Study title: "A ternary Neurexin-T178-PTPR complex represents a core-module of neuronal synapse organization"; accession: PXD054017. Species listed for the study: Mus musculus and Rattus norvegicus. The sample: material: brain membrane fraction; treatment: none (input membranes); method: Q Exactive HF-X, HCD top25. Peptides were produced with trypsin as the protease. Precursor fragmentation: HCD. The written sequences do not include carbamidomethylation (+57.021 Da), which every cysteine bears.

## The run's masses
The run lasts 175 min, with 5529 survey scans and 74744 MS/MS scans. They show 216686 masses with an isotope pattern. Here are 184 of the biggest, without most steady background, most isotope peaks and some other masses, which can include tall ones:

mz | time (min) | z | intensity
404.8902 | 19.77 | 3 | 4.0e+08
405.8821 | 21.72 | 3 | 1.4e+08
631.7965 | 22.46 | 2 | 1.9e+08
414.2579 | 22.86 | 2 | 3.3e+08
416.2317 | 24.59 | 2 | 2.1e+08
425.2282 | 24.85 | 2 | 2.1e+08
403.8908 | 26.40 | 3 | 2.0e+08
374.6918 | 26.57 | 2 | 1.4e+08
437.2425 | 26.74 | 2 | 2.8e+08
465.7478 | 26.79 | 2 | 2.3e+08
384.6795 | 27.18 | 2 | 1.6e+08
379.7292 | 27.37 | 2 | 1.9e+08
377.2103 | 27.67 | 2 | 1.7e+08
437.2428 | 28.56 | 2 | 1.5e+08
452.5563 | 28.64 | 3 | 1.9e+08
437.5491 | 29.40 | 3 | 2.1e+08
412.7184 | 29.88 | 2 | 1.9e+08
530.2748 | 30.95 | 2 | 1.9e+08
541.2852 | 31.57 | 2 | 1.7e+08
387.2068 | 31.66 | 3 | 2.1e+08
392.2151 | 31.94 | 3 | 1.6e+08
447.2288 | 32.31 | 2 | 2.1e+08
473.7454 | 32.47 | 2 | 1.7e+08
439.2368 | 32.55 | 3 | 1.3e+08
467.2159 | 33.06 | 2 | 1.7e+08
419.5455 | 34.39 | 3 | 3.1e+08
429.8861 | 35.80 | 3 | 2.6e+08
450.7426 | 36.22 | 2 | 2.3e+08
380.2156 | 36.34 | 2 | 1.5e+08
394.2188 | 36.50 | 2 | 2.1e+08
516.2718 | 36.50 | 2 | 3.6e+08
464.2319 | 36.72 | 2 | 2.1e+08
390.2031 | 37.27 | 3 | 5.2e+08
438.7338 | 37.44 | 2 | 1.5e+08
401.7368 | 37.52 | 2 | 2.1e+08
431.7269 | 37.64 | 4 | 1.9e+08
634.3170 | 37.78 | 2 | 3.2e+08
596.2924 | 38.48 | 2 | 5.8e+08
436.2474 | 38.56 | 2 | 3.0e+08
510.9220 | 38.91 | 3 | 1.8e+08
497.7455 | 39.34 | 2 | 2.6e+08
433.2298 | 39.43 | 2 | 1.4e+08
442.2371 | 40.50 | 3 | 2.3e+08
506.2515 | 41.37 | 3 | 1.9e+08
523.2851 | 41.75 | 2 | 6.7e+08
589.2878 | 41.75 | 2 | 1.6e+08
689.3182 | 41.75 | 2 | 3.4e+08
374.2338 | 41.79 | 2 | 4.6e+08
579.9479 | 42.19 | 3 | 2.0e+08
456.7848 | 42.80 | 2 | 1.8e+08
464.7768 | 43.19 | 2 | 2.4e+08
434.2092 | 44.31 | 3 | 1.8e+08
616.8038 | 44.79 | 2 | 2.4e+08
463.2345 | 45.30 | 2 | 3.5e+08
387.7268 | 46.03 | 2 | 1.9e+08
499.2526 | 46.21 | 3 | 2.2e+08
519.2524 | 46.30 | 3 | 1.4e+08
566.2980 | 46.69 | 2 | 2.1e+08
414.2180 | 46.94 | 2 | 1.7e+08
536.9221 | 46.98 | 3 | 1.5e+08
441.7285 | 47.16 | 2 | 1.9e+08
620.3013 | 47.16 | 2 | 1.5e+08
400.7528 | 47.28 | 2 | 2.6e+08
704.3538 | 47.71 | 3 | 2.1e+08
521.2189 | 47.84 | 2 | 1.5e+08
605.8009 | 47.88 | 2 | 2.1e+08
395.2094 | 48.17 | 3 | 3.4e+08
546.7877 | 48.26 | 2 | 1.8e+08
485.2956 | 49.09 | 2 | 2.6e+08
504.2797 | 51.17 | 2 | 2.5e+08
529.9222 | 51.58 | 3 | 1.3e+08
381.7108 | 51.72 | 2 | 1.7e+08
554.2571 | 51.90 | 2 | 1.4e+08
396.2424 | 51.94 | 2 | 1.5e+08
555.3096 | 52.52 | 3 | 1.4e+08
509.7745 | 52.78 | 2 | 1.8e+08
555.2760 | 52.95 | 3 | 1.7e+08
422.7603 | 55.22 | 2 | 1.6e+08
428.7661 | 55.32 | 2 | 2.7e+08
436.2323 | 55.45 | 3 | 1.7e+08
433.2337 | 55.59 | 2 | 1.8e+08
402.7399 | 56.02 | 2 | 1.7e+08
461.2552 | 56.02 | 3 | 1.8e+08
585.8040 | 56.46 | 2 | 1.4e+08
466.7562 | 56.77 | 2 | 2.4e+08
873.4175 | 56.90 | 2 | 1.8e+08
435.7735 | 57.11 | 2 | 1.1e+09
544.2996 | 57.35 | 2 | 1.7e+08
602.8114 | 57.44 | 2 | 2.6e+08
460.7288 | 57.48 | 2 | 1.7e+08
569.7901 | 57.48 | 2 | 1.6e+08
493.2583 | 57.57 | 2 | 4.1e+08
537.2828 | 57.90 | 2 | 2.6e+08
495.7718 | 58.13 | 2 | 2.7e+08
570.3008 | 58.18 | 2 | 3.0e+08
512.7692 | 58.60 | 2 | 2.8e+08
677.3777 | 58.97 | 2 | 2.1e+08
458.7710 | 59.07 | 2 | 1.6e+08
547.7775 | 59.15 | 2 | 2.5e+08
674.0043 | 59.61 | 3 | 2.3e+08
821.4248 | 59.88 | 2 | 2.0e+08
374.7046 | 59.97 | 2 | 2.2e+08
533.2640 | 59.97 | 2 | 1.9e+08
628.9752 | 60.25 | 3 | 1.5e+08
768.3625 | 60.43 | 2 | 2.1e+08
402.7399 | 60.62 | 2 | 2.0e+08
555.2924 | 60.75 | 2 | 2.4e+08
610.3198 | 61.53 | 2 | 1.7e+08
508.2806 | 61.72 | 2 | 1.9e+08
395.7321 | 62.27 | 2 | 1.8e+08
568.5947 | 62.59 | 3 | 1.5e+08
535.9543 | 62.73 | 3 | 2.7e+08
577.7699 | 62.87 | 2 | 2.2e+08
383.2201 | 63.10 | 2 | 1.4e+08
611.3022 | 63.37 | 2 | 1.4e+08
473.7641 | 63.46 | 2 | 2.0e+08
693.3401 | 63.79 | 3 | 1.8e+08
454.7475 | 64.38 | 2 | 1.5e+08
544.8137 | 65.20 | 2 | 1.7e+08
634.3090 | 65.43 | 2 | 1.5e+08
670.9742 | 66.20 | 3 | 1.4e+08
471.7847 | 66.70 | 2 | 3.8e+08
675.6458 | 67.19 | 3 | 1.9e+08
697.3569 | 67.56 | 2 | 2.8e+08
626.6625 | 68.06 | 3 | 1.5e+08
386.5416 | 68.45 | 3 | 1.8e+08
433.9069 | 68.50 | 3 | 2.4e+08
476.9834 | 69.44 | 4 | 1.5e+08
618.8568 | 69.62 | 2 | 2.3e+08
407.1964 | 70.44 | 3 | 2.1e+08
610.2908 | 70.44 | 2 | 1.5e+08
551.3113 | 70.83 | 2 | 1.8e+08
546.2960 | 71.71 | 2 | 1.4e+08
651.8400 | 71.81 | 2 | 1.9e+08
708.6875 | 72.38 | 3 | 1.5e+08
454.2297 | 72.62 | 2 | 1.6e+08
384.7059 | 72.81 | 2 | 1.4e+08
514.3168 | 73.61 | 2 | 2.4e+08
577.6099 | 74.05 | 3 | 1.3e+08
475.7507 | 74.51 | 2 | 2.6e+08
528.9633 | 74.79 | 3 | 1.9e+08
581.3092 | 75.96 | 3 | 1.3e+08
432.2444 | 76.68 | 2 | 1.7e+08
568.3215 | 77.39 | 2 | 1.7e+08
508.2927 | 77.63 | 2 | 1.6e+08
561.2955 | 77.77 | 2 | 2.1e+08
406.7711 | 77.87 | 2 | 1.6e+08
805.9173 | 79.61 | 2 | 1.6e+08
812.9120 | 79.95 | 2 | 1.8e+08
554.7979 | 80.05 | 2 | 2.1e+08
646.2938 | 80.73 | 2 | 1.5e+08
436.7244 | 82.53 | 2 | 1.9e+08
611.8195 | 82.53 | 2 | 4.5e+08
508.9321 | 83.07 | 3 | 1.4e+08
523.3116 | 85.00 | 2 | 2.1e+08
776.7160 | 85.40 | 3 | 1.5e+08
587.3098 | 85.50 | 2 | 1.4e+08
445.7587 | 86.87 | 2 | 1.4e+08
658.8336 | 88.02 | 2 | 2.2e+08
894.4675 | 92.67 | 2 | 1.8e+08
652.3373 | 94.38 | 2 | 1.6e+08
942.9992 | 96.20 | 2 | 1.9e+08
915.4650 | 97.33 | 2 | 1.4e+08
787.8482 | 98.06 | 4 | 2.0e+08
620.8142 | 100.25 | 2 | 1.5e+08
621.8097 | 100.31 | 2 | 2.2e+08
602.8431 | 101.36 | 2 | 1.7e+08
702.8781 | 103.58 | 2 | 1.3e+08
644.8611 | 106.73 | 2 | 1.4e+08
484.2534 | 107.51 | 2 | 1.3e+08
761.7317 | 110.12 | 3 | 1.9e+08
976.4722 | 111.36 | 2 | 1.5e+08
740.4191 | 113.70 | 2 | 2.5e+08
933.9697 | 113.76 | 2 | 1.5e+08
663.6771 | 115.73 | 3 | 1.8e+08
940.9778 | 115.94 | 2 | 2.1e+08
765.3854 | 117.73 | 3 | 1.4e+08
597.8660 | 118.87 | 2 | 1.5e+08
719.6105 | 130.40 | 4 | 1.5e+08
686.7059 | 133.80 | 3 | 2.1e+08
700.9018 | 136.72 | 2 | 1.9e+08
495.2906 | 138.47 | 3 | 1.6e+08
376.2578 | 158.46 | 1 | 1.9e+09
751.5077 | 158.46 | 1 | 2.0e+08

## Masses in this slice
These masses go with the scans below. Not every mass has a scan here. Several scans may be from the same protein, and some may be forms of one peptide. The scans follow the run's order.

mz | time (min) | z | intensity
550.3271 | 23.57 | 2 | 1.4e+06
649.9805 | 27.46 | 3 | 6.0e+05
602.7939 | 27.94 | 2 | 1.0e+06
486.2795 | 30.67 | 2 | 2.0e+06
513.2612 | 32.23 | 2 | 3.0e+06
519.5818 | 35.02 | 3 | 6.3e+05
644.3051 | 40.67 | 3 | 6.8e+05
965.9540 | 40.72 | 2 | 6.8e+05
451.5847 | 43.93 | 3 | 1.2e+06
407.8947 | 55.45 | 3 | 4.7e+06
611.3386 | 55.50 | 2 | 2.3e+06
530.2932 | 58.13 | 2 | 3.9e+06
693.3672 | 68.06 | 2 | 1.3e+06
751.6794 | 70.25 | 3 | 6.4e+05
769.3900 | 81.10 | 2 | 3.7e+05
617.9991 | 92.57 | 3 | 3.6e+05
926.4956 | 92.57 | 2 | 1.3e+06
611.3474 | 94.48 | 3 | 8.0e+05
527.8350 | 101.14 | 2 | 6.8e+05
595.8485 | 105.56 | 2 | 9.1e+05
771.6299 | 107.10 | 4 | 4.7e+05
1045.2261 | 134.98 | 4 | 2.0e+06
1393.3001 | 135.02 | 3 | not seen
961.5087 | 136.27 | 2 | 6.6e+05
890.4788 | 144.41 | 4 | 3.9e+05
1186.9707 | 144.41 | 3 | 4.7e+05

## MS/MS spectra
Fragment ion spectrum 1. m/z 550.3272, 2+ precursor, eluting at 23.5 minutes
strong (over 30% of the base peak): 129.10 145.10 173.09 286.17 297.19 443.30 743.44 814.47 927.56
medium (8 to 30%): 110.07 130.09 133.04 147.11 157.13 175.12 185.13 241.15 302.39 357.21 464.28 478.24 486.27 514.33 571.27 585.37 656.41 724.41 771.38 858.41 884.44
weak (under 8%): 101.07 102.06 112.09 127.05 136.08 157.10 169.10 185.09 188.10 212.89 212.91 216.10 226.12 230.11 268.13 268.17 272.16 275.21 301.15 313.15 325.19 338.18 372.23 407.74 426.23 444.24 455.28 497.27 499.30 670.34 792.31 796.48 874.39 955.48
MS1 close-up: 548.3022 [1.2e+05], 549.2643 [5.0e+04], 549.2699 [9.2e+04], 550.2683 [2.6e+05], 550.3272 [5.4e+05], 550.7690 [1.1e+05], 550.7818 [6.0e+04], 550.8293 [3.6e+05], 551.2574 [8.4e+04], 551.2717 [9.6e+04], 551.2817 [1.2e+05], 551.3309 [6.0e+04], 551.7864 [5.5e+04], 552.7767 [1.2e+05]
Candidate: TALASAAAPAKK (0.99)
From: Formin-2 (Fmn2, Q9JL04)
Interpreted peaks: y1 147.11, y2 275.21, y4 443.30, y5 514.33, y6 585.37, y7 656.41, y8 743.44, y8 2+ 372.23, y9 814.47, y9 2+ 407.74, y10 927.56, y10 2+ 464.28, b2 173.09, b3 286.17, b4 357.21, b5 444.24, y1-H2O 129.10, y1-NH3 130.09, y10-H2O 2+ 455.28, b3-H2O 268.17, b5-H2O 426.23, b6-H2O 497.27, a2 145.10, internal-AL-CO 157.13, internal-AP 169.10, internal-AL 185.13, internal-ASA 230.11, internal-LAS 272.16, internal-PAK 297.19, internal-ASAA 301.15

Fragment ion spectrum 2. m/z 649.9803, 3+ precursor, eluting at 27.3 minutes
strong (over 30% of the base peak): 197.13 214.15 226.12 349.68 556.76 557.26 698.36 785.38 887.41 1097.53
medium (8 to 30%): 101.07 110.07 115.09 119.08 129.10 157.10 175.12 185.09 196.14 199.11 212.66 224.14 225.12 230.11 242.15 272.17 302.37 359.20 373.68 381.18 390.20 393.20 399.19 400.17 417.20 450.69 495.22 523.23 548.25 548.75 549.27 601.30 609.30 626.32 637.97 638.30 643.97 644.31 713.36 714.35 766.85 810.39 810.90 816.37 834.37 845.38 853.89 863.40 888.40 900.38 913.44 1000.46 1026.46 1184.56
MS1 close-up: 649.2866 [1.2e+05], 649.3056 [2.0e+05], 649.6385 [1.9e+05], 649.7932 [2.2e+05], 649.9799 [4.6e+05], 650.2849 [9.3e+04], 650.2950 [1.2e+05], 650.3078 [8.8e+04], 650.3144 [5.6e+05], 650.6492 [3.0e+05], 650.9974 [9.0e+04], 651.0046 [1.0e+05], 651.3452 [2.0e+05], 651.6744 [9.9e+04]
Candidate: QLSSPNHSPSQSPNQSPR (0.99)
From: Formin-2 (Fmn2, Q9JL04)
Interpreted peaks: y1 175.12, y2 272.17, y3 359.20, y5 601.30, y6 698.36, y6 2+ 349.68, y7 785.38, y7 2+ 393.20, y8 913.44, y10 1097.53, y10 2+ 549.27, y11 1184.56, y14 2+ 766.85, y16 2+ 853.89, b2 242.15, b17 2+ 887.41, y16-NH3 2+ 845.38, b2-H2O 224.14, b2-NH3 225.12, b4-NH3 399.19, b6-H2O 609.30, b7-H2O 2+ 373.68, b8-NH3 834.37, b8-H2O 2+ 417.20, a1 101.07, a2 214.15, precursor-H2O 3+ 643.97, precursor-NH3 3+ 644.31, internal-SP-CO 157.10, internal-SP 185.09, immonium H 110.07

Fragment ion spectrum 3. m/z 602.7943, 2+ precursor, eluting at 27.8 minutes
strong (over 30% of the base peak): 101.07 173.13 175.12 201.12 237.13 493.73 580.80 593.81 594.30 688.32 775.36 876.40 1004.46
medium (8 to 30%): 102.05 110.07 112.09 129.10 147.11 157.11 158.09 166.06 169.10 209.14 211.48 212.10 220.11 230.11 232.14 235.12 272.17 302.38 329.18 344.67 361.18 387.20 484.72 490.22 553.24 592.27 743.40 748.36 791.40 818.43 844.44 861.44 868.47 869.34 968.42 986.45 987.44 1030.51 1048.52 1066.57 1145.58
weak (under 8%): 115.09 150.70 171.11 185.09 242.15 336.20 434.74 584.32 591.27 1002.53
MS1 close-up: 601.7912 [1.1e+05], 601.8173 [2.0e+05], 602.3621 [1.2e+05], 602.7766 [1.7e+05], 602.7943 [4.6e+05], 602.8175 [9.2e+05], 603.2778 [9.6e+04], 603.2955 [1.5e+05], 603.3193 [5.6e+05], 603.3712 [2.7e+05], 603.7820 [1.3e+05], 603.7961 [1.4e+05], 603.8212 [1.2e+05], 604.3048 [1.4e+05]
Candidate: SIQTSPTEEGR (0.99)
From: Formin-2 (Fmn2, Q9JL04)
Interpreted peaks: y1 175.12, y2 232.14, y3 361.18, y4 490.22, y5 591.27, y6 688.32, y6 2+ 344.67, y7 775.36, y8 876.40, y9 1004.46, b2 201.12, b3 329.18, y1-H2O 157.11, y1-NH3 158.09, y9-H2O 986.45, y9-NH3 987.44, y9-H2O 2+ 493.73, a2 173.13, internal-SP 185.09, internal-QT-H2O 212.10, internal-QT 230.11, internal-IQ 242.15, immonium Q 101.07, immonium E 102.05, immonium R-NH3 112.09

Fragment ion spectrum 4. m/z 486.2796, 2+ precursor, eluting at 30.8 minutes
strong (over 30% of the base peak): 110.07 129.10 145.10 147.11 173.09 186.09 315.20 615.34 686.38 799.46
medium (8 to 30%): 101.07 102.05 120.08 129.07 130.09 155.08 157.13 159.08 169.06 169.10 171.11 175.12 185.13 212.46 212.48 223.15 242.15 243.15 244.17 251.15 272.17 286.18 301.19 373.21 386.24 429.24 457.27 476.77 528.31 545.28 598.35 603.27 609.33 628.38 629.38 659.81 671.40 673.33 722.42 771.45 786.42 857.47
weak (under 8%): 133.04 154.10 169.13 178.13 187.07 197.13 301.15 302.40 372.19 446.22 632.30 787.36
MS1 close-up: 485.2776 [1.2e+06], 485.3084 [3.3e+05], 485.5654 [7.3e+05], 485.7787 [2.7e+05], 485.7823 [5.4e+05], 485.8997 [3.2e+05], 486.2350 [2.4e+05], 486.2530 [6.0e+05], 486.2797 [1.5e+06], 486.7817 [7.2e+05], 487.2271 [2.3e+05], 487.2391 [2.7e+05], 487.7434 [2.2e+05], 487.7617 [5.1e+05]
Against scan 1, the neutral mass is about 128.10 Da lighter. Recurring here: scan 1's b2, b3 and y1. Moved by the same mass: that scan's y4 to 315.20 (y3 here), y5 to 386.24 (y4 here), y6 to 457.27 (y5 here), y7 to 528.31 (y6 here), y8 to 615.34 (y7 here).
Candidate: TALASAAAPAK (0.99)
From: Formin-2 (Fmn2, Q9JL04)
Interpreted peaks: y1 147.11, y3 315.20, y4 386.24, y5 457.27, y6 528.31, y7 615.34, y8 686.38, y9 799.46, b2 173.09, b3 286.18, y1-H2O 129.10, y1-NH3 130.09, b2-H2O 155.08, a2 145.10, internal-AL-CO 157.13, internal-AS 159.08, internal-AP 169.10, internal-AL 185.13, internal-ASAA 301.15

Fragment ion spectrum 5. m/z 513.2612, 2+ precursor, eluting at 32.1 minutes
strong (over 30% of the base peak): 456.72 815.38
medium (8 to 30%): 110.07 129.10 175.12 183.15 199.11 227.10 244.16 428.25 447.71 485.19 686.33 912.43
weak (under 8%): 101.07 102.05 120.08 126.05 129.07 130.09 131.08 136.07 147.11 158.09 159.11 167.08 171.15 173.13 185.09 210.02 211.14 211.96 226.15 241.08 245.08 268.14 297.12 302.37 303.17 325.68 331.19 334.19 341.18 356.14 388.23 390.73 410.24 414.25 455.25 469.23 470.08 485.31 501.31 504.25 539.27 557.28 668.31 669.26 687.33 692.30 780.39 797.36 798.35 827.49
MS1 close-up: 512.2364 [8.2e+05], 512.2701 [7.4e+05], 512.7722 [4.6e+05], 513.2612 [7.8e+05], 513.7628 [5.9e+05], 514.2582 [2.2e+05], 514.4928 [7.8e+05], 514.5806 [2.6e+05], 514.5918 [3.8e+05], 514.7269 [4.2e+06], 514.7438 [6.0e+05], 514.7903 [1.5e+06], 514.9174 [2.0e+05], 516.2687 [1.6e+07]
Candidate: LPEEEPSPK (0.99)
From: Formin-2 (Fmn2, Q9JL04)
Interpreted peaks: y1 147.11, y2 244.16, y3 331.19, y4 428.25, y6 686.33, y7 815.38, y8 912.43, y8 2+ 456.72, b2 211.14, b4 469.23, y1-H2O 129.10, y1-NH3 130.09, y2-H2O 226.15, y4-H2O 410.24, y7-H2O 797.36, y7-NH3 798.35, y8-H2O 2+ 447.71, a2 183.15, precursor-H2O 2+ 504.25, internal-PS-H2O 167.08, internal-PS 185.09, internal-PE-CO 199.11, internal-PE 227.10, internal-PEE 356.14, internal-PEEE 485.19, internal-PEEEPS 669.26, immonium E 102.05, y6 iso1 687.33

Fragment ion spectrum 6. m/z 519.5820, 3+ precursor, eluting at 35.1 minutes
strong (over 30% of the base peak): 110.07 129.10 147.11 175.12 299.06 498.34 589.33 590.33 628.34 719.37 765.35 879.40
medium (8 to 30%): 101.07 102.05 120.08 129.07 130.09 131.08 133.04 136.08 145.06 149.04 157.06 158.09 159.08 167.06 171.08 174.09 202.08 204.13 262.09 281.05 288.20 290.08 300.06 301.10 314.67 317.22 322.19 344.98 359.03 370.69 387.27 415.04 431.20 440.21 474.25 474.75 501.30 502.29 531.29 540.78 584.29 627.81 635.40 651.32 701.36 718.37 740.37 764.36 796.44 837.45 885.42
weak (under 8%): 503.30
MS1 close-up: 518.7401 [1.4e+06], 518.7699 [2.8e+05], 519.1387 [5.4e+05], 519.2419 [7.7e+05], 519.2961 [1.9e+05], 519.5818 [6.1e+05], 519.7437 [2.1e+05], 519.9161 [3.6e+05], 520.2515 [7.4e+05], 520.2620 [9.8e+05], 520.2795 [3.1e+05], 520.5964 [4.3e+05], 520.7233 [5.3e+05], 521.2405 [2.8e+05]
Candidate: NSTSSDQSDHPLLR (0.99)
From: Potassium channel subfamily T member 2 (Kcnt2, D3Z649)
Interpreted peaks: y1 175.12, y2 288.20, y4 498.34, y5 635.40, y9 2+ 540.78, y10 2+ 584.29, y11 2+ 627.81, b2 202.08, y1-NH3 158.09, y8-H2O 2+ 474.25, y8-NH3 2+ 474.75, a2 174.09, immonium Q 101.07, immonium H 110.07

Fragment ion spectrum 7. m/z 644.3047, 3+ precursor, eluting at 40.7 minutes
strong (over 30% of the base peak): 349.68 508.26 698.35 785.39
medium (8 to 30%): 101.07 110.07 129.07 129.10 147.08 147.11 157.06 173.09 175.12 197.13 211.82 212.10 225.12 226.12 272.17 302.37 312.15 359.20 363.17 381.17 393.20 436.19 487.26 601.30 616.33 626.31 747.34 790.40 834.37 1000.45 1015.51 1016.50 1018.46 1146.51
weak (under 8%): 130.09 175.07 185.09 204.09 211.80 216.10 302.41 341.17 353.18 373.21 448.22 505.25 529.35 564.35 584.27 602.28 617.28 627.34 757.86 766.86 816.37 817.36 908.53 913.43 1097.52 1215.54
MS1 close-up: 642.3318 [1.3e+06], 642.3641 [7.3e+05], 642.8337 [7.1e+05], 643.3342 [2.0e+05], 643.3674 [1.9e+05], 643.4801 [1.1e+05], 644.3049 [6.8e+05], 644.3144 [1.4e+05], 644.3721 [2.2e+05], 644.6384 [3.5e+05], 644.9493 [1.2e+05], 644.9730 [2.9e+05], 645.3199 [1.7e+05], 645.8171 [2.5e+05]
Relative to scan 2, this peptide measures about 17.03 Da lighter. Shared peaks include that scan's y5, y6, y6 2+, y7, y7 2+, y8, y10 and y14 2+. Moved by the same mass: that scan's b2 to 225.12.
Candidate: (pyro)-QLSSPNHSPSQSPNQSPR (0.99)
From: Formin-2 (Fmn2, Q9JL04)
Interpreted peaks: y1 175.12, y2 272.17, y3 359.20, y4 487.26, y5 601.30, y6 698.35, y6 2+ 349.68, y7 785.39, y7 2+ 393.20, y8 913.43, y10 1097.52, y14 2+ 766.86, b2 225.12, b3 312.15, b7 747.34, b8 834.37, b10 1018.46, b11 1146.51, b12 2+ 617.28, y5-NH3 584.27, y6-NH3 2+ 341.17, y8-H2O 2+ 448.22, y14-H2O 2+ 757.86, b4-H2O 381.17, b8-H2O 816.37, b8-NH3 817.36, b12-H2O 1215.54, a2 197.13, internal-SS-CO 147.08, internal-SS-H2O 157.06, internal-SS 175.07, internal-SP 185.09, internal-PN 212.10, internal-SQ 216.10, internal-SPNH 436.19, immonium Q 101.07, immonium H 110.07

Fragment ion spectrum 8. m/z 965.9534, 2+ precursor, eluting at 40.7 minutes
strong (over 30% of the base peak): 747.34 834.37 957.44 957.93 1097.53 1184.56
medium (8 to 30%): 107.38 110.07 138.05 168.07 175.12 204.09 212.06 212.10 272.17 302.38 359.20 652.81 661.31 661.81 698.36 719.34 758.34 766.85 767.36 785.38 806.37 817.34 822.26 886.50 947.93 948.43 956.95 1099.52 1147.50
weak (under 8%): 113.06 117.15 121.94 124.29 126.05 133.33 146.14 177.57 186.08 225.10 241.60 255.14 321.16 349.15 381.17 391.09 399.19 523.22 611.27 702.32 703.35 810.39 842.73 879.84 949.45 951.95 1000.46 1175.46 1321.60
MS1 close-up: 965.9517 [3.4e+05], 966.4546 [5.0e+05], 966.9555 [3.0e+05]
Same neutral mass as scan 7, in a different charge state and at about the same time. The peaks in common include that scan's b8, y1, y2, y3, y6, y7, y10 and y14 2+.
Candidate: (pyro)-QLSSPNHSPSQSPNQSPR (0.99)
From: Formin-2 (Fmn2, Q9JL04)
Interpreted peaks: y1 175.12, y2 272.17, y3 359.20, y6 698.36, y7 785.38, y9 1000.46, y10 1097.53, y11 1184.56, y12 1321.60, y12 2+ 661.31, y14 2+ 766.85, y15 2+ 810.39, b4 399.19, b7 747.34, b8 834.37, y2-NH3 255.14, y12-NH3 2+ 652.81, y14-NH3 2+ 758.34, b4-H2O 381.17, b8-NH3 817.34, a7 719.34, a8 806.37, precursor-H2O 2+ 956.95, precursor-NH3 2+ 957.44, internal-PN 212.10, internal-HS 225.10, internal-PNH 349.15, internal-PSQSPN 611.27, immonium H 110.07, y12 2+ iso1 661.81, y14 2+ iso1 767.36, precursor-NH3 2+ iso1 957.93

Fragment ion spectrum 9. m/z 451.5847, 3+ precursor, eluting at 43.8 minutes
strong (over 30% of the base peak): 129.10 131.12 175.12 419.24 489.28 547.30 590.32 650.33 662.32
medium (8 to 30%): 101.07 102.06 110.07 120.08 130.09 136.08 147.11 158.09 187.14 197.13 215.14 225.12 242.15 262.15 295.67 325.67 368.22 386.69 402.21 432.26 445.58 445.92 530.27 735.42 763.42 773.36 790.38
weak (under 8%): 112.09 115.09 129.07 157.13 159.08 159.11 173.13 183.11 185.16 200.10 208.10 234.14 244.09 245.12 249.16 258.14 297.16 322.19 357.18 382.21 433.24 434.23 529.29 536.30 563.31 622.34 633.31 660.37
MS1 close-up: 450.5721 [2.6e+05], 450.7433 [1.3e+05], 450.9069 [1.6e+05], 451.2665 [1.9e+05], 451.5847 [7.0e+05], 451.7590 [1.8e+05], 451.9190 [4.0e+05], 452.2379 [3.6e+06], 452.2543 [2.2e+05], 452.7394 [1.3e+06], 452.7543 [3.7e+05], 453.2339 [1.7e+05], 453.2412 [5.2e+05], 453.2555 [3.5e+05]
Candidate: HRLEGGLTGGLSR (0.99)
From: Formin-2 (Fmn2, Q9JL04)
Interpreted peaks: y1 175.12, y2 262.15, y4 432.26, y5 489.28, y6 590.32, y6 2+ 295.67, b4 536.30, b5 2+ 297.16, b6 650.33, b6 2+ 325.67, b7 763.42, b7 2+ 382.21, y1-NH3 158.09, y2-NH3 245.12, b6-NH3 633.31, a6 622.34, a7 735.42, precursor-H2O 3+ 445.58, internal-EGG 244.09, internal-GLS 258.14, internal-LEGG 357.18, immonium E 102.06, immonium H 110.07, immonium R-NH3 112.09, precursor-H2O 3+ iso1 445.92

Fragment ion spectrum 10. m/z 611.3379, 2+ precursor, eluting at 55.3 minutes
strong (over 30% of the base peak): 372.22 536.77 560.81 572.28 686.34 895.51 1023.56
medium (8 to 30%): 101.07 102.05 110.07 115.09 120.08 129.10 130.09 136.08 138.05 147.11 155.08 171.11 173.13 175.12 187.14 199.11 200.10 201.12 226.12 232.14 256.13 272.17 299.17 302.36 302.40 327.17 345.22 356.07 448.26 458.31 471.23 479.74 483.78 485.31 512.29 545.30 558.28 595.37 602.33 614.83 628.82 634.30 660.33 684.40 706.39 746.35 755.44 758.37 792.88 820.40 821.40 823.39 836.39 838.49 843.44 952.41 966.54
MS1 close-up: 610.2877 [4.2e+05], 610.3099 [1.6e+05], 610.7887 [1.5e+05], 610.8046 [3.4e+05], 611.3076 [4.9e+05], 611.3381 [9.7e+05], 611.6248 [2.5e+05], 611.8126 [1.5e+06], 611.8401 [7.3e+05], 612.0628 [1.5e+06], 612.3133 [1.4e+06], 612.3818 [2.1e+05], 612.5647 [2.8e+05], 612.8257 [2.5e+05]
Candidate: TPGAGGSVHLLGR (0.99)
From: Formin-2 (Fmn2, Q9JL04)
Interpreted peaks: y1 175.12, y2 232.14, y3 345.22, y4 458.31, y5 595.37, y8 838.49, y9 895.51, y9 2+ 448.26, y10 966.54, y10 2+ 483.78, y11 1023.56, y11 2+ 512.29, y12 2+ 560.81, b2 199.11, b3 256.13, b4 327.17, b9-H2O 746.35, a2 171.11, a4 299.17, precursor-H2O 2+ 602.33, internal-PGA 226.12, immonium H 110.07
Likely interfering peptide: GARPGPGLHDNAIDSGSSAAQLPQK (4+), giving y1 147.11, y3 372.22, y4 485.31, y6 684.40, b8 706.39, y7 755.44

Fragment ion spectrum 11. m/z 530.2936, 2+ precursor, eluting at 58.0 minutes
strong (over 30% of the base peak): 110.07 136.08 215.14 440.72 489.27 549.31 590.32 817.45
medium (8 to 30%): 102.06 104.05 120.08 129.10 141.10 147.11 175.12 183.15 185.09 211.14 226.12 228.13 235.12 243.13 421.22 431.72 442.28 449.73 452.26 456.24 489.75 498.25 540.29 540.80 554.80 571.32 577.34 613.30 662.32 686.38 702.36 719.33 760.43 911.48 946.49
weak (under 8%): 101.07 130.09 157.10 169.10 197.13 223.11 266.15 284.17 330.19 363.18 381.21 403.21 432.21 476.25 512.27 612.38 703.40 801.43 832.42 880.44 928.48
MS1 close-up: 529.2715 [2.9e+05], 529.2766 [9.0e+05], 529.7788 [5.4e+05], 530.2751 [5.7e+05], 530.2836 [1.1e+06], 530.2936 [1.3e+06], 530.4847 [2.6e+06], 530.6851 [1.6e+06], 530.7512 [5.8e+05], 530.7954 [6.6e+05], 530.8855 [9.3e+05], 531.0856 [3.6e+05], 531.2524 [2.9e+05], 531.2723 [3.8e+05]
Against scan 9, this peptide measures about 293.16 Da lighter. Shared peaks include that scan's y1 and y6. Shifted by that mass: scan 9's b4 to 243.13 (b2 here).
Candidate: LEGGLTGGLSR (0.99)
From: Formin-2 (Fmn2, Q9JL04)
Interpreted peaks: y1 175.12, y6 590.32, y8 760.43, y9 817.45, y10 946.49, b2 243.13, y7-NH3 686.38, y10-H2O 928.48, a2 215.14, internal-GGL 228.13, immonium E 102.06

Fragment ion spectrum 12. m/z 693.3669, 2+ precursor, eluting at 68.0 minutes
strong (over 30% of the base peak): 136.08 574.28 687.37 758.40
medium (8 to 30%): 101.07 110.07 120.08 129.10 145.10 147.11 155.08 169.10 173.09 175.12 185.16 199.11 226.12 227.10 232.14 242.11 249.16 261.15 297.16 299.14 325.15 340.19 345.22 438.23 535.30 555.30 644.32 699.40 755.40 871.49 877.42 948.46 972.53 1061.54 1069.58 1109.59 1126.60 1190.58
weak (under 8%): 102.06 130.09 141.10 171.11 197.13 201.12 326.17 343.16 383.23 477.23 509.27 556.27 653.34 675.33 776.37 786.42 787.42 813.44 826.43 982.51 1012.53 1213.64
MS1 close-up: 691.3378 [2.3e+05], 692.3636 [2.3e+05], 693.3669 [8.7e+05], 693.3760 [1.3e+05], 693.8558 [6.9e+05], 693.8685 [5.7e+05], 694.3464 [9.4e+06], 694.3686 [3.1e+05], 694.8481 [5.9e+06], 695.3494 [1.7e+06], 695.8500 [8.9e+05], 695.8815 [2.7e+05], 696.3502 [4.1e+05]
Candidate: ATSGPTLALPSEGGK (0.99)
From: Potassium channel subfamily T member 2 (Kcnt2, D3Z649)
Interpreted peaks: y1 147.11, y3 261.15, y6 574.28, y7 687.37, y8 758.40, y9 871.49, y10 972.53, y11 1069.58, y11 2+ 535.30, y12 1126.60, y13 1213.64, b2 173.09, y1-H2O 129.10, y1-NH3 130.09, y6-H2O 556.27, y12-NH3 1109.59, y12-NH3 2+ 555.30, b2-H2O 155.08, b3-H2O 242.11, b4-H2O 299.14, a2 145.10, internal-PT-CO 171.11, internal-PT 199.11, internal-TSGP 343.16, internal-PTLA 383.23, immonium E 102.06

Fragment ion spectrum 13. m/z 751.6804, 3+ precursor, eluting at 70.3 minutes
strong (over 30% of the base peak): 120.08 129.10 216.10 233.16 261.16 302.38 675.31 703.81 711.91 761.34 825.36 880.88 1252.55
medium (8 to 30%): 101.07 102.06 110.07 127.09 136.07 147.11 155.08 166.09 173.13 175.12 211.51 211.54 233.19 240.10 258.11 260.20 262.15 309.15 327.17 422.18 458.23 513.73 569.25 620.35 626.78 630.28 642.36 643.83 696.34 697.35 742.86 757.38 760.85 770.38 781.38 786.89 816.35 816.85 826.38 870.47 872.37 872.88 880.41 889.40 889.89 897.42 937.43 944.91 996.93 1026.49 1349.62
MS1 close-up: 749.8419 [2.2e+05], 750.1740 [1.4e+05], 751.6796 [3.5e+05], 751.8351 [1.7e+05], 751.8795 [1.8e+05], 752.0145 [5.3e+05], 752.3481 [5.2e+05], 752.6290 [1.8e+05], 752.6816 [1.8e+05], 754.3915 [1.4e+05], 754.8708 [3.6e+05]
Candidate: LFSQQENGPPEEAEKFCSR (0.99)
From: Formin-2 (Fmn2, Q9JL04)
Interpreted peaks: y1 175.12, y2 262.15, y3 422.18, y4 569.25, y5 697.35, y6 826.38, y7 897.42, y8 1026.49, y8 2+ 513.73, y10 1252.55, y10 2+ 626.78, y11 1349.62, y11 2+ 675.31, y12 2+ 703.81, y13 2+ 760.85, y14 2+ 825.36, y15 2+ 889.40, y17 2+ 996.93, b2 261.16, y7-NH3 880.41, y14-H2O 2+ 816.35, y14-NH3 2+ 816.85, y15-NH3 2+ 880.88, y16-NH3 2+ 944.91, b4-H2O 458.23, a2 233.16, internal-GP-CO 127.09, internal-GP 155.08, internal-SQ 216.10, internal-QE-H2O 240.10, internal-QE 258.11, immonium Q 101.07, immonium E 102.06, immonium F 120.08

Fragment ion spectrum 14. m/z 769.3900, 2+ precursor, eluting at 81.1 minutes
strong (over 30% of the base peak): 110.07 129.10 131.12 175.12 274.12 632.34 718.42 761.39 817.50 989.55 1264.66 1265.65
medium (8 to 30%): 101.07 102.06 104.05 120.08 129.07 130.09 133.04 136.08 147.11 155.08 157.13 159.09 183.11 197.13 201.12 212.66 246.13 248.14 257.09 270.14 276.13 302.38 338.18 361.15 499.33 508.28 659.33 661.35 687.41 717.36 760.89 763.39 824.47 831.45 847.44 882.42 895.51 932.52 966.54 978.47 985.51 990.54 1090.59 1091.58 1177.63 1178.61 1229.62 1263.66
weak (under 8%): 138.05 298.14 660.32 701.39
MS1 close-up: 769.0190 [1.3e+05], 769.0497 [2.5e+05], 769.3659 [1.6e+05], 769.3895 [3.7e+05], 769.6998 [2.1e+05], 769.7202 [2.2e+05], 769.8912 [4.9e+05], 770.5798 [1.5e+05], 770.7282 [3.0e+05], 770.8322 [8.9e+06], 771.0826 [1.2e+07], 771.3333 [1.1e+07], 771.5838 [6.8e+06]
Candidate: LCSSTGDVPIGIYR (0.99)
From: Potassium channel subfamily T member 2 (Kcnt2, D3Z649)
Interpreted peaks: y1 175.12, y2 338.18, y4 508.28, y6 718.42, y7 817.50, y8 932.52, y9 989.55, y10 1090.59, y11 1177.63, y12 1264.66, b2 274.12, b3 361.15, y6-NH3 701.39, a2 246.13, precursor-NH3 2+ 760.89, internal-VP 197.13, immonium C(cam) 133.04, immonium Y 136.08, precursor-NH3 2+ iso1 761.39, y9 iso1 990.54, y10 iso1 1091.58, y12 iso1 1265.65

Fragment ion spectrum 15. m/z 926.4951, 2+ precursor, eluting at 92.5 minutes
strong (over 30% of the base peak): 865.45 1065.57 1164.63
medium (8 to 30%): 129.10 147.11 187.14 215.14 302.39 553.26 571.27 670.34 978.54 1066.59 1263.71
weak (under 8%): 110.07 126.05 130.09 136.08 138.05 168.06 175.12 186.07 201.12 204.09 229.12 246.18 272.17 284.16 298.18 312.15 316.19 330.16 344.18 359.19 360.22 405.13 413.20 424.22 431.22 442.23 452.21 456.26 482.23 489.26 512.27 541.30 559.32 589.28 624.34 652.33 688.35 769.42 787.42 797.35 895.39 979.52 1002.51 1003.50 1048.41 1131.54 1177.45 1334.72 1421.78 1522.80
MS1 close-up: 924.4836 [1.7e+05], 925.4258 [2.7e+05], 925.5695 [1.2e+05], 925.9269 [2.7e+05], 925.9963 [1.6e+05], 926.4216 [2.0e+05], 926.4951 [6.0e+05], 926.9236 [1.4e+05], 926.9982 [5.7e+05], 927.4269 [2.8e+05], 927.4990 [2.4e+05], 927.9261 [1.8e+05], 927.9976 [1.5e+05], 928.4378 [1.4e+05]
Candidate: ESITSAVVSLPGSPAPSPR (0.99)
From: Formin-2 (Fmn2, Q9JL04)
Interpreted peaks: y1 175.12, y2 272.17, y4 456.26, y6 624.34, y9 865.45, y10 978.54, y11 1065.57, y12 1164.63, y13 1263.71, y14 1334.72, y15 1421.78, y16 1522.80, b3 330.16, b4 431.22, b6 589.28, b7 688.35, b8 787.42, y9-H2O 2+ 424.22, b3-H2O 312.15, b4-H2O 413.20, b6-H2O 571.27, b7-H2O 670.34, b8-H2O 769.42, b11-H2O 1066.59, internal-IT-CO 187.14, internal-SI 201.12, internal-IT 215.14, internal-SLP 298.18, internal-TSAV 359.19, y10 iso1 979.52

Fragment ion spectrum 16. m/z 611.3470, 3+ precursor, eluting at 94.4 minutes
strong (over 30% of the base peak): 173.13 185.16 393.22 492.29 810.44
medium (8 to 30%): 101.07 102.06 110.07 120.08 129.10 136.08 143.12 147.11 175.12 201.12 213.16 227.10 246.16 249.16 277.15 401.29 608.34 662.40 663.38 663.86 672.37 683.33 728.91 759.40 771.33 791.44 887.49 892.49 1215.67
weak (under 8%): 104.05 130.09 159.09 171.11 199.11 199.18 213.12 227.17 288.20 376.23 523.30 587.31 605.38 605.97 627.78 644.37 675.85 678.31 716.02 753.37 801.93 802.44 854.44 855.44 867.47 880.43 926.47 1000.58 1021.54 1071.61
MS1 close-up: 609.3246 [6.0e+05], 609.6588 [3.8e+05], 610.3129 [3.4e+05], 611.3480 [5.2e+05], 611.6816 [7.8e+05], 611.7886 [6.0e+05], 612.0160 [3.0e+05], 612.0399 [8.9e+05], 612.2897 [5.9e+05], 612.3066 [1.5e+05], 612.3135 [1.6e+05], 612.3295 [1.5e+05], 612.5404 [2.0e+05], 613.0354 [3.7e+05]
Candidate: VIYLQGSALKDQDLLR (0.99)
From: Potassium channel subfamily T member 2 (Kcnt2, D3Z649)
Interpreted peaks: y1 175.12, y2 288.20, y3 401.29, y5 644.37, y6 759.40, y7 887.49, y8 1000.58, y9 1071.61, y11 1215.67, y11 2+ 608.34, y12 2+ 672.37, y13 2+ 728.91, y14 2+ 810.44, b2 213.16, b3 376.23, y12-NH3 2+ 663.86, y14-NH3 2+ 801.93, a2 185.16, internal-LL-CO 199.18, internal-LL 227.17, internal-IY-CO 249.16, internal-IY 277.15, immonium Q 101.07, immonium Y 136.08, y14-NH3 2+ iso1 802.44

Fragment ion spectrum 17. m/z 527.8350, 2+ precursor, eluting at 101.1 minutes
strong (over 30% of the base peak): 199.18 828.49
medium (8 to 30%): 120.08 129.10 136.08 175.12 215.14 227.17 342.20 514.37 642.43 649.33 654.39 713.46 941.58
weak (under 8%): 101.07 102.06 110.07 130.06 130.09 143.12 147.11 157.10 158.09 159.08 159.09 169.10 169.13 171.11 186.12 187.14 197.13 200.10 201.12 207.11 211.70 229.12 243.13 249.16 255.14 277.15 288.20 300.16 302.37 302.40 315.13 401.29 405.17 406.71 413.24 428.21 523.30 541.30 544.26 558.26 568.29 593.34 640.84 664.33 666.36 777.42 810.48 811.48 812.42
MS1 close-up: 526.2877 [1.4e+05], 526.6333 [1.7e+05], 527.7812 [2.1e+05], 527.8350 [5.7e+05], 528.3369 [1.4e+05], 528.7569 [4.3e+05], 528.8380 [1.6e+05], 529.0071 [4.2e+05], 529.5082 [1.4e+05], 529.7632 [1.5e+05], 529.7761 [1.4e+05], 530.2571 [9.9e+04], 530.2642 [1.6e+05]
Candidate: LLDAQLLIR (0.99)
From: Isoform 2 of Ras/Rap GTPase-activating protein SynGAP (Syngap1, Q9QUH6-2, Rattus norvegicus) (or a close relative)
Interpreted peaks: y1 175.12, y2 288.20, y3 401.29, y4 514.37, y5 642.43, y6 713.46, y7 828.49, y8 941.58, b2 227.17, b3 342.20, b4 413.24, b5 541.30, y1-NH3 158.09, y7-H2O 810.48, a2 199.18, internal-AQ 200.10, internal-LD-CO 201.12, internal-LD 229.12, internal-LDA 300.16, internal-DAQ 315.13, internal-LDAQ 428.21, immonium Q 101.07

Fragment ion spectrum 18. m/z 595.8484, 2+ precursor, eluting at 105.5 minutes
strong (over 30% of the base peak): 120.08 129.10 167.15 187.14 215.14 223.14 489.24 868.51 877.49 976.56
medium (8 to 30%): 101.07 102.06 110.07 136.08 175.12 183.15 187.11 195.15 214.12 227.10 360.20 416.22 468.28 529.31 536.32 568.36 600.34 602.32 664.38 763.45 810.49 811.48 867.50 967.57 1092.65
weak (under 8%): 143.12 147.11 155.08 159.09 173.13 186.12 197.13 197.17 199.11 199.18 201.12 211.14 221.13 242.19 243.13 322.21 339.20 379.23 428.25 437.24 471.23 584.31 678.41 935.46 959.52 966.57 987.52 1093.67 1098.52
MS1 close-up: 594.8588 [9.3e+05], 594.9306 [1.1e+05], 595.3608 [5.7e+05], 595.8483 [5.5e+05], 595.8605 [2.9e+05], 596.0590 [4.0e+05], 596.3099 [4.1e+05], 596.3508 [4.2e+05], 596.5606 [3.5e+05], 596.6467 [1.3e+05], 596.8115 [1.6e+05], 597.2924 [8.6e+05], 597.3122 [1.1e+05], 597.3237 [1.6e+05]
Candidate: TIVNVQTLFR (0.99)
From: Potassium channel subfamily T member 2 (Kcnt2, D3Z649)
Interpreted peaks: y1 175.12, y4 536.32, y5 664.38, y6 763.45, y7 877.49, y8 976.56, b2 215.14, b4 428.25, b2-H2O 197.13, a2 187.14, immonium Q 101.07, immonium F 120.08

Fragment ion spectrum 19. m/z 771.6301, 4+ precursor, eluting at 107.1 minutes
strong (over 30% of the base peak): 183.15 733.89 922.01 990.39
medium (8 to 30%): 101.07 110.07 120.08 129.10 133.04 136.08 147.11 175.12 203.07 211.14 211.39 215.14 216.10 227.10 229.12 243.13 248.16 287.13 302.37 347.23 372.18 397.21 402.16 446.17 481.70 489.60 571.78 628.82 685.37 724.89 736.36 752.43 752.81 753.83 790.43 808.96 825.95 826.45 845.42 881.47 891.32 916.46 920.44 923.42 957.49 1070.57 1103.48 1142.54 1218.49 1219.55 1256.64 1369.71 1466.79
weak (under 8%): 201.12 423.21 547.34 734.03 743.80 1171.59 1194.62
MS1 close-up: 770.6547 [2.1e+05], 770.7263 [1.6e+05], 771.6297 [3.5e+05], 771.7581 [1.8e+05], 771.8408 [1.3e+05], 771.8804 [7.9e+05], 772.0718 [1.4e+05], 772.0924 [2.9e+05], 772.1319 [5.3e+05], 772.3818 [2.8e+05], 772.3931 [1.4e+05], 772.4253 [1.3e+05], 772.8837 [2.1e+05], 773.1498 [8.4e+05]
Candidate: GACDSREDVLDSQALPIGELDSAHSIVTK (0.99)
From: Formin-2 (Fmn2, Q9JL04)
Interpreted peaks: y1 147.11, y2 248.16, y3 347.23, y5 547.34, y9 957.49, y10 1070.57, y12 1256.64, y12 2+ 628.82, y13 1369.71, y13 2+ 685.37, y14 1466.79, y14 2+ 733.89, y14 3+ 489.60, y15 2+ 790.43, y16 2+ 825.95, b8 891.32, b8 2+ 446.17, b9 990.39, b10 1103.48, b11 1218.49, b14 2+ 752.81, y1-H2O 129.10, y14-H2O 2+ 724.89, y17-NH3 2+ 881.47, b14-H2O 2+ 743.80, a2 101.07, internal-LP-CO 183.15, internal-SI 201.12, internal-DS 203.07, internal-LP 211.14, internal-EL-CO 215.14, internal-SQ 216.10, internal-LD 229.12, internal-EL 243.13, internal-SQA 287.13, internal-PIGE 397.21, internal-DSQA 402.16, immonium H 110.07, immonium C(cam) 133.04, y16 2+ iso1 826.45
Likely interfering peptide: DKLSELLEENPEAPEAQSWK (3+), giving y7 845.42, y8 916.46, y10 1142.54, b10 1171.59

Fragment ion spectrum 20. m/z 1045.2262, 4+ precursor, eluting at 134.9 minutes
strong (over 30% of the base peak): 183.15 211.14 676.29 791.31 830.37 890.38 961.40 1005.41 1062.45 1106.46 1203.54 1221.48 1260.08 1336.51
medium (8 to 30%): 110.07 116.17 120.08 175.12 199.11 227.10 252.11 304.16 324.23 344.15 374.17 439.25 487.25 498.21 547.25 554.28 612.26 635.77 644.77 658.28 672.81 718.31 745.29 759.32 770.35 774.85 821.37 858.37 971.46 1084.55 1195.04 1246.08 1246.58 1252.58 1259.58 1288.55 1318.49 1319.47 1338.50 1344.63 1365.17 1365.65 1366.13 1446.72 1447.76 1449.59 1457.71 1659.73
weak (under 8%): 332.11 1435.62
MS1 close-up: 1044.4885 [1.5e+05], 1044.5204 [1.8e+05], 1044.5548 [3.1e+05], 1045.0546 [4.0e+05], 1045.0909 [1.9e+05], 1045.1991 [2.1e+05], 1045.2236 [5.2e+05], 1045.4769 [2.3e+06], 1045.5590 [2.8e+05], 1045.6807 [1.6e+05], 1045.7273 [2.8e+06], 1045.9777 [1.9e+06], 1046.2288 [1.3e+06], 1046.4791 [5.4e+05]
Candidate: SCIHNFMATPEFLINDYTHNIPLIDDTDVDENEER (0.99)
From: Calcium-transporting ATPase (Atp2b3, Q0VF55)
Interpreted peaks: y1 175.12, y2 304.16, y4 547.25, y5 676.29, y6 791.31, y8 1005.41, y9 1106.46, y10 1221.48, y11 1336.51, y12 1449.59, y14 1659.73, y14 2+ 830.37, b4 498.21, b5 612.26, b6 759.32, b8 961.40, b9 1062.45, b11 1288.55, b11 2+ 644.77, b12 1435.62, b12 2+ 718.31, b13 2+ 774.85, b20 2+ 1203.54, b21 2+ 1260.08, y5-H2O 658.28, y11-H2O 1318.49, y14-H2O 2+ 821.37, b11-H2O 2+ 635.77, internal-IP-CO 183.15, internal-TP 199.11, internal-IP 211.14, internal-PE 227.10, internal-HN 252.11, internal-IPL 324.23, internal-DDT 332.11, internal-IDD 344.15, internal-PEF 374.17, internal-PLID 439.25, internal-PEFL 487.25, internal-PLIDD 554.28, immonium H 110.07, immonium F 120.08

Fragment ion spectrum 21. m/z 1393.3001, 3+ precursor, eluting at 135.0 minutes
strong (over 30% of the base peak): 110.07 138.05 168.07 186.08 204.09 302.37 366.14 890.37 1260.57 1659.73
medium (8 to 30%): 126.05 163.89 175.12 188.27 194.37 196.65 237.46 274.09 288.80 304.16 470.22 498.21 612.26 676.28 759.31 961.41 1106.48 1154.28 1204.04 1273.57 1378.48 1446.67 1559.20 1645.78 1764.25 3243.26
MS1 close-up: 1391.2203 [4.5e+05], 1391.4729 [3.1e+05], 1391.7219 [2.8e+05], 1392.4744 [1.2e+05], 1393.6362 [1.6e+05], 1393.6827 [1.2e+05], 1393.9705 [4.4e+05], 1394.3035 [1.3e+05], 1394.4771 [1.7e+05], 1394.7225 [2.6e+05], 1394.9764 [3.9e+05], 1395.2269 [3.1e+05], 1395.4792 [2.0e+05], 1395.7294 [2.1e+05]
Same neutral mass as scan 20, at another charge and at about the same time. Shared peaks include that scan's b5, b6, b8, y1, y2, y5, y9 and y14.
Candidate: SCIHNFMATPEFLINDYTHNIPLIDDTDVDENEER (0.90)
From: Calcium-transporting ATPase (Atp2b3, Q0VF55)
Interpreted peaks: y1 175.12, y2 304.16, y5 676.28, y9 1106.48, y14 1659.73, b4 498.21, b5 612.26, b6 759.31, b7 890.37, b8 961.41, a4 470.22, immonium H 110.07

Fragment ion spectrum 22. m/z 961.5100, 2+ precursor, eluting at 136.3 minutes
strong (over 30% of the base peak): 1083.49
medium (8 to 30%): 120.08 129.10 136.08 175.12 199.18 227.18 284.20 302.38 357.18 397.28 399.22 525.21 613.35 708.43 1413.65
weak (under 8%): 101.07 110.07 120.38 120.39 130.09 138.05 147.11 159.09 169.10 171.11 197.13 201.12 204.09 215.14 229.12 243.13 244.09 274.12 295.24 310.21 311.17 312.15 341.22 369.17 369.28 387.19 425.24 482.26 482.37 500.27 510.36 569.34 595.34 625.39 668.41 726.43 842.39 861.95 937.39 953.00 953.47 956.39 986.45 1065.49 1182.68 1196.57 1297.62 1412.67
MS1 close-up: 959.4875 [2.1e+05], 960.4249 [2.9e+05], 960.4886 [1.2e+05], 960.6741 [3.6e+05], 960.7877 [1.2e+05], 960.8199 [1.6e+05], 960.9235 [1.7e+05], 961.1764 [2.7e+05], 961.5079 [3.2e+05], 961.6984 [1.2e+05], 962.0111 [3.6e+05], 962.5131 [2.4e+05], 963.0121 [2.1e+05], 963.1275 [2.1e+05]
Candidate: LLLGLDTIPGSGFLCSMK (0.98)
From: Potassium channel subfamily T member 2 (Kcnt2, D3Z649)
Interpreted peaks: y1 147.11, y4 525.21, y7 842.39, y9 986.45, y10 1083.49, y11 1196.57, y12 1297.62, y13 1412.67, b2 227.18, b4 397.28, b5 510.36, b6 625.39, b7 726.43, y1-H2O 129.10, y1-NH3 130.09, y10-H2O 1065.49, b7-H2O 708.43, a2 199.18, a4 369.28, a5 482.37, precursor-NH3 2+ 953.00, internal-LG 171.11, internal-TI-H2O 197.13, internal-LD-CO 201.12, internal-TI 215.14, internal-LD 229.12, internal-LC 274.12, internal-LLG 284.20, internal-GLDT 387.19, internal-LGLD 399.22, immonium F 120.08

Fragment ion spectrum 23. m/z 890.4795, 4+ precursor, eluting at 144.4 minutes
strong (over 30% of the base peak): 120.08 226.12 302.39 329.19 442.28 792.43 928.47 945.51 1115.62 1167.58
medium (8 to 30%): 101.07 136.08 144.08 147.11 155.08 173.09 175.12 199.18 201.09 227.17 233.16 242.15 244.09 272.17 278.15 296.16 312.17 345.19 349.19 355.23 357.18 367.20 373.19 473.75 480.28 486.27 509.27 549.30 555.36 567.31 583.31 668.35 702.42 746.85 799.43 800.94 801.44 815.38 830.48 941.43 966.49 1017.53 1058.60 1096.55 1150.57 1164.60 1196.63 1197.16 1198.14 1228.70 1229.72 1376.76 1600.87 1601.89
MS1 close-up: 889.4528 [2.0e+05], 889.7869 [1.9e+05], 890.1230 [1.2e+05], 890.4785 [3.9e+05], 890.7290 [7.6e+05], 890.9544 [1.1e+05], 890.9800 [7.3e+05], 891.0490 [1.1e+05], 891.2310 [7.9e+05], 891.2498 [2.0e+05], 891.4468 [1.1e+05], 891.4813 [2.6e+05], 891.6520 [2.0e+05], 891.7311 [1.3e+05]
Candidate: LLLQDSEEPAAPPTAISPQPGAFLGLDQFLLGPR (0.99)
From: Formin-2 (Fmn2, Q9JL04)
Interpreted peaks: y1 175.12, y2 272.17, y3 329.19, y4 442.28, y5 555.36, y6 702.42, y7 830.48, y8 945.51, y9 1058.60, y10 1115.62, y11 1228.70, y15 1600.87, y15 2+ 800.94, y23 2+ 1196.63, b2 227.17, b7 799.43, b8 928.47, b10 1096.55, b11 1167.58, y3-NH3 312.17, y10-H2O 2+ 549.30, y15-NH3 2+ 792.43, b11-NH3 1150.57, a2 199.18, internal-PG 155.08, internal-TA 173.09, internal-PQ 226.12, internal-LQ 242.15, internal-QD 244.09, internal-PPT-H2O 278.15, internal-PPT 296.16, internal-LLQ 355.23, internal-LQD 357.18, internal-APPT 367.20, internal-PGAF 373.19, internal-PPTAI 480.28, internal-PGAFL 486.27, internal-PPTAIS 567.31, immonium Q 101.07, immonium F 120.08, y15 2+ iso1 801.44, y15 iso1 1601.89

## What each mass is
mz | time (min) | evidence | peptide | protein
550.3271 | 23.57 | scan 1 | TALASAAAPAKK | Fmn2
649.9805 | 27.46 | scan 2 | QLSSPNHSPSQSPNQSPR | Fmn2
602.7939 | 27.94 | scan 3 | SIQTSPTEEGR | Fmn2
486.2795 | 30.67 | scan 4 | TALASAAAPAK | Fmn2
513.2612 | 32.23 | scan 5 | LPEEEPSPK | Fmn2
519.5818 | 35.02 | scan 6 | NSTSSDQSDHPLLR | Kcnt2
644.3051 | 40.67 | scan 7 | (pyro)-QLSSPNHSPSQSPNQSPR | Fmn2
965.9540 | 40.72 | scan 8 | (pyro)-QLSSPNHSPSQSPNQSPR | Fmn2
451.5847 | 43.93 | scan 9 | HRLEGGLTGGLSR | Fmn2
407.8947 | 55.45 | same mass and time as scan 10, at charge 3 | TPGAGGSVHLLGR | Fmn2
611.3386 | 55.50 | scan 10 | TPGAGGSVHLLGR | Fmn2
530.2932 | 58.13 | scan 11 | LEGGLTGGLSR | Fmn2
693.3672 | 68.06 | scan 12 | ATSGPTLALPSEGGK | Kcnt2
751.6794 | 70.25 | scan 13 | LFSQQENGPPEEAEKFCSR | Fmn2
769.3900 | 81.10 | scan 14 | LCSSTGDVPIGIYR | Kcnt2
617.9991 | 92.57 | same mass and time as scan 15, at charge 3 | ESITSAVVSLPGSPAPSPR | Fmn2
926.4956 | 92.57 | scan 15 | ESITSAVVSLPGSPAPSPR | Fmn2
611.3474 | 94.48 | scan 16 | VIYLQGSALKDQDLLR | Kcnt2
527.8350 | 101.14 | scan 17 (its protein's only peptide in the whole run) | LLDAQLLIR | Syngap1 (or a close relative) (rests on one peptide)
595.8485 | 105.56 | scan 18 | TIVNVQTLFR | Kcnt2
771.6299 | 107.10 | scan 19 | GACDSREDVLDSQALPIGELDSAHSIVTK | Fmn2
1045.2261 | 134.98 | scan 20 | SCIHNFMATPEFLINDYTHNIPLIDDTDVDENEER | Atp2b3
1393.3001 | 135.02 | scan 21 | SCIHNFMATPEFLINDYTHNIPLIDDTDVDENEER | Atp2b3
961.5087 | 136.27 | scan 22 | LLLGLDTIPGSGFLCSMK | Kcnt2
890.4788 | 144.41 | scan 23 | LLLQDSEEPAAPPTAISPQPGAFLGLDQFLLGPR | Fmn2
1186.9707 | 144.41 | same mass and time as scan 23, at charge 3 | LLLQDSEEPAAPPTAISPQPGAFLGLDQFLLGPR | Fmn2

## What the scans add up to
- Scans 1, 2, 3, 4, 5, 7, 8, 9, 10, 11, 13, 15, 19 and 23: 12 peptides of Formin-2 (Fmn2, Q9JL04). These scans cover residues 85-113, 209-242, 365-383, 402-419, 434-458, 470-482, 523-541, 608-616 and 720-730 of its 1578 residues.
- Scans 6, 12, 14, 16, 18 and 22: 6 peptides of Potassium channel subfamily T member 2 (Kcnt2, D3Z649). These scans cover residues 357-372, 608-622, 819-828, 912-929, 947-960 and 998-1011 of its 1135 residues.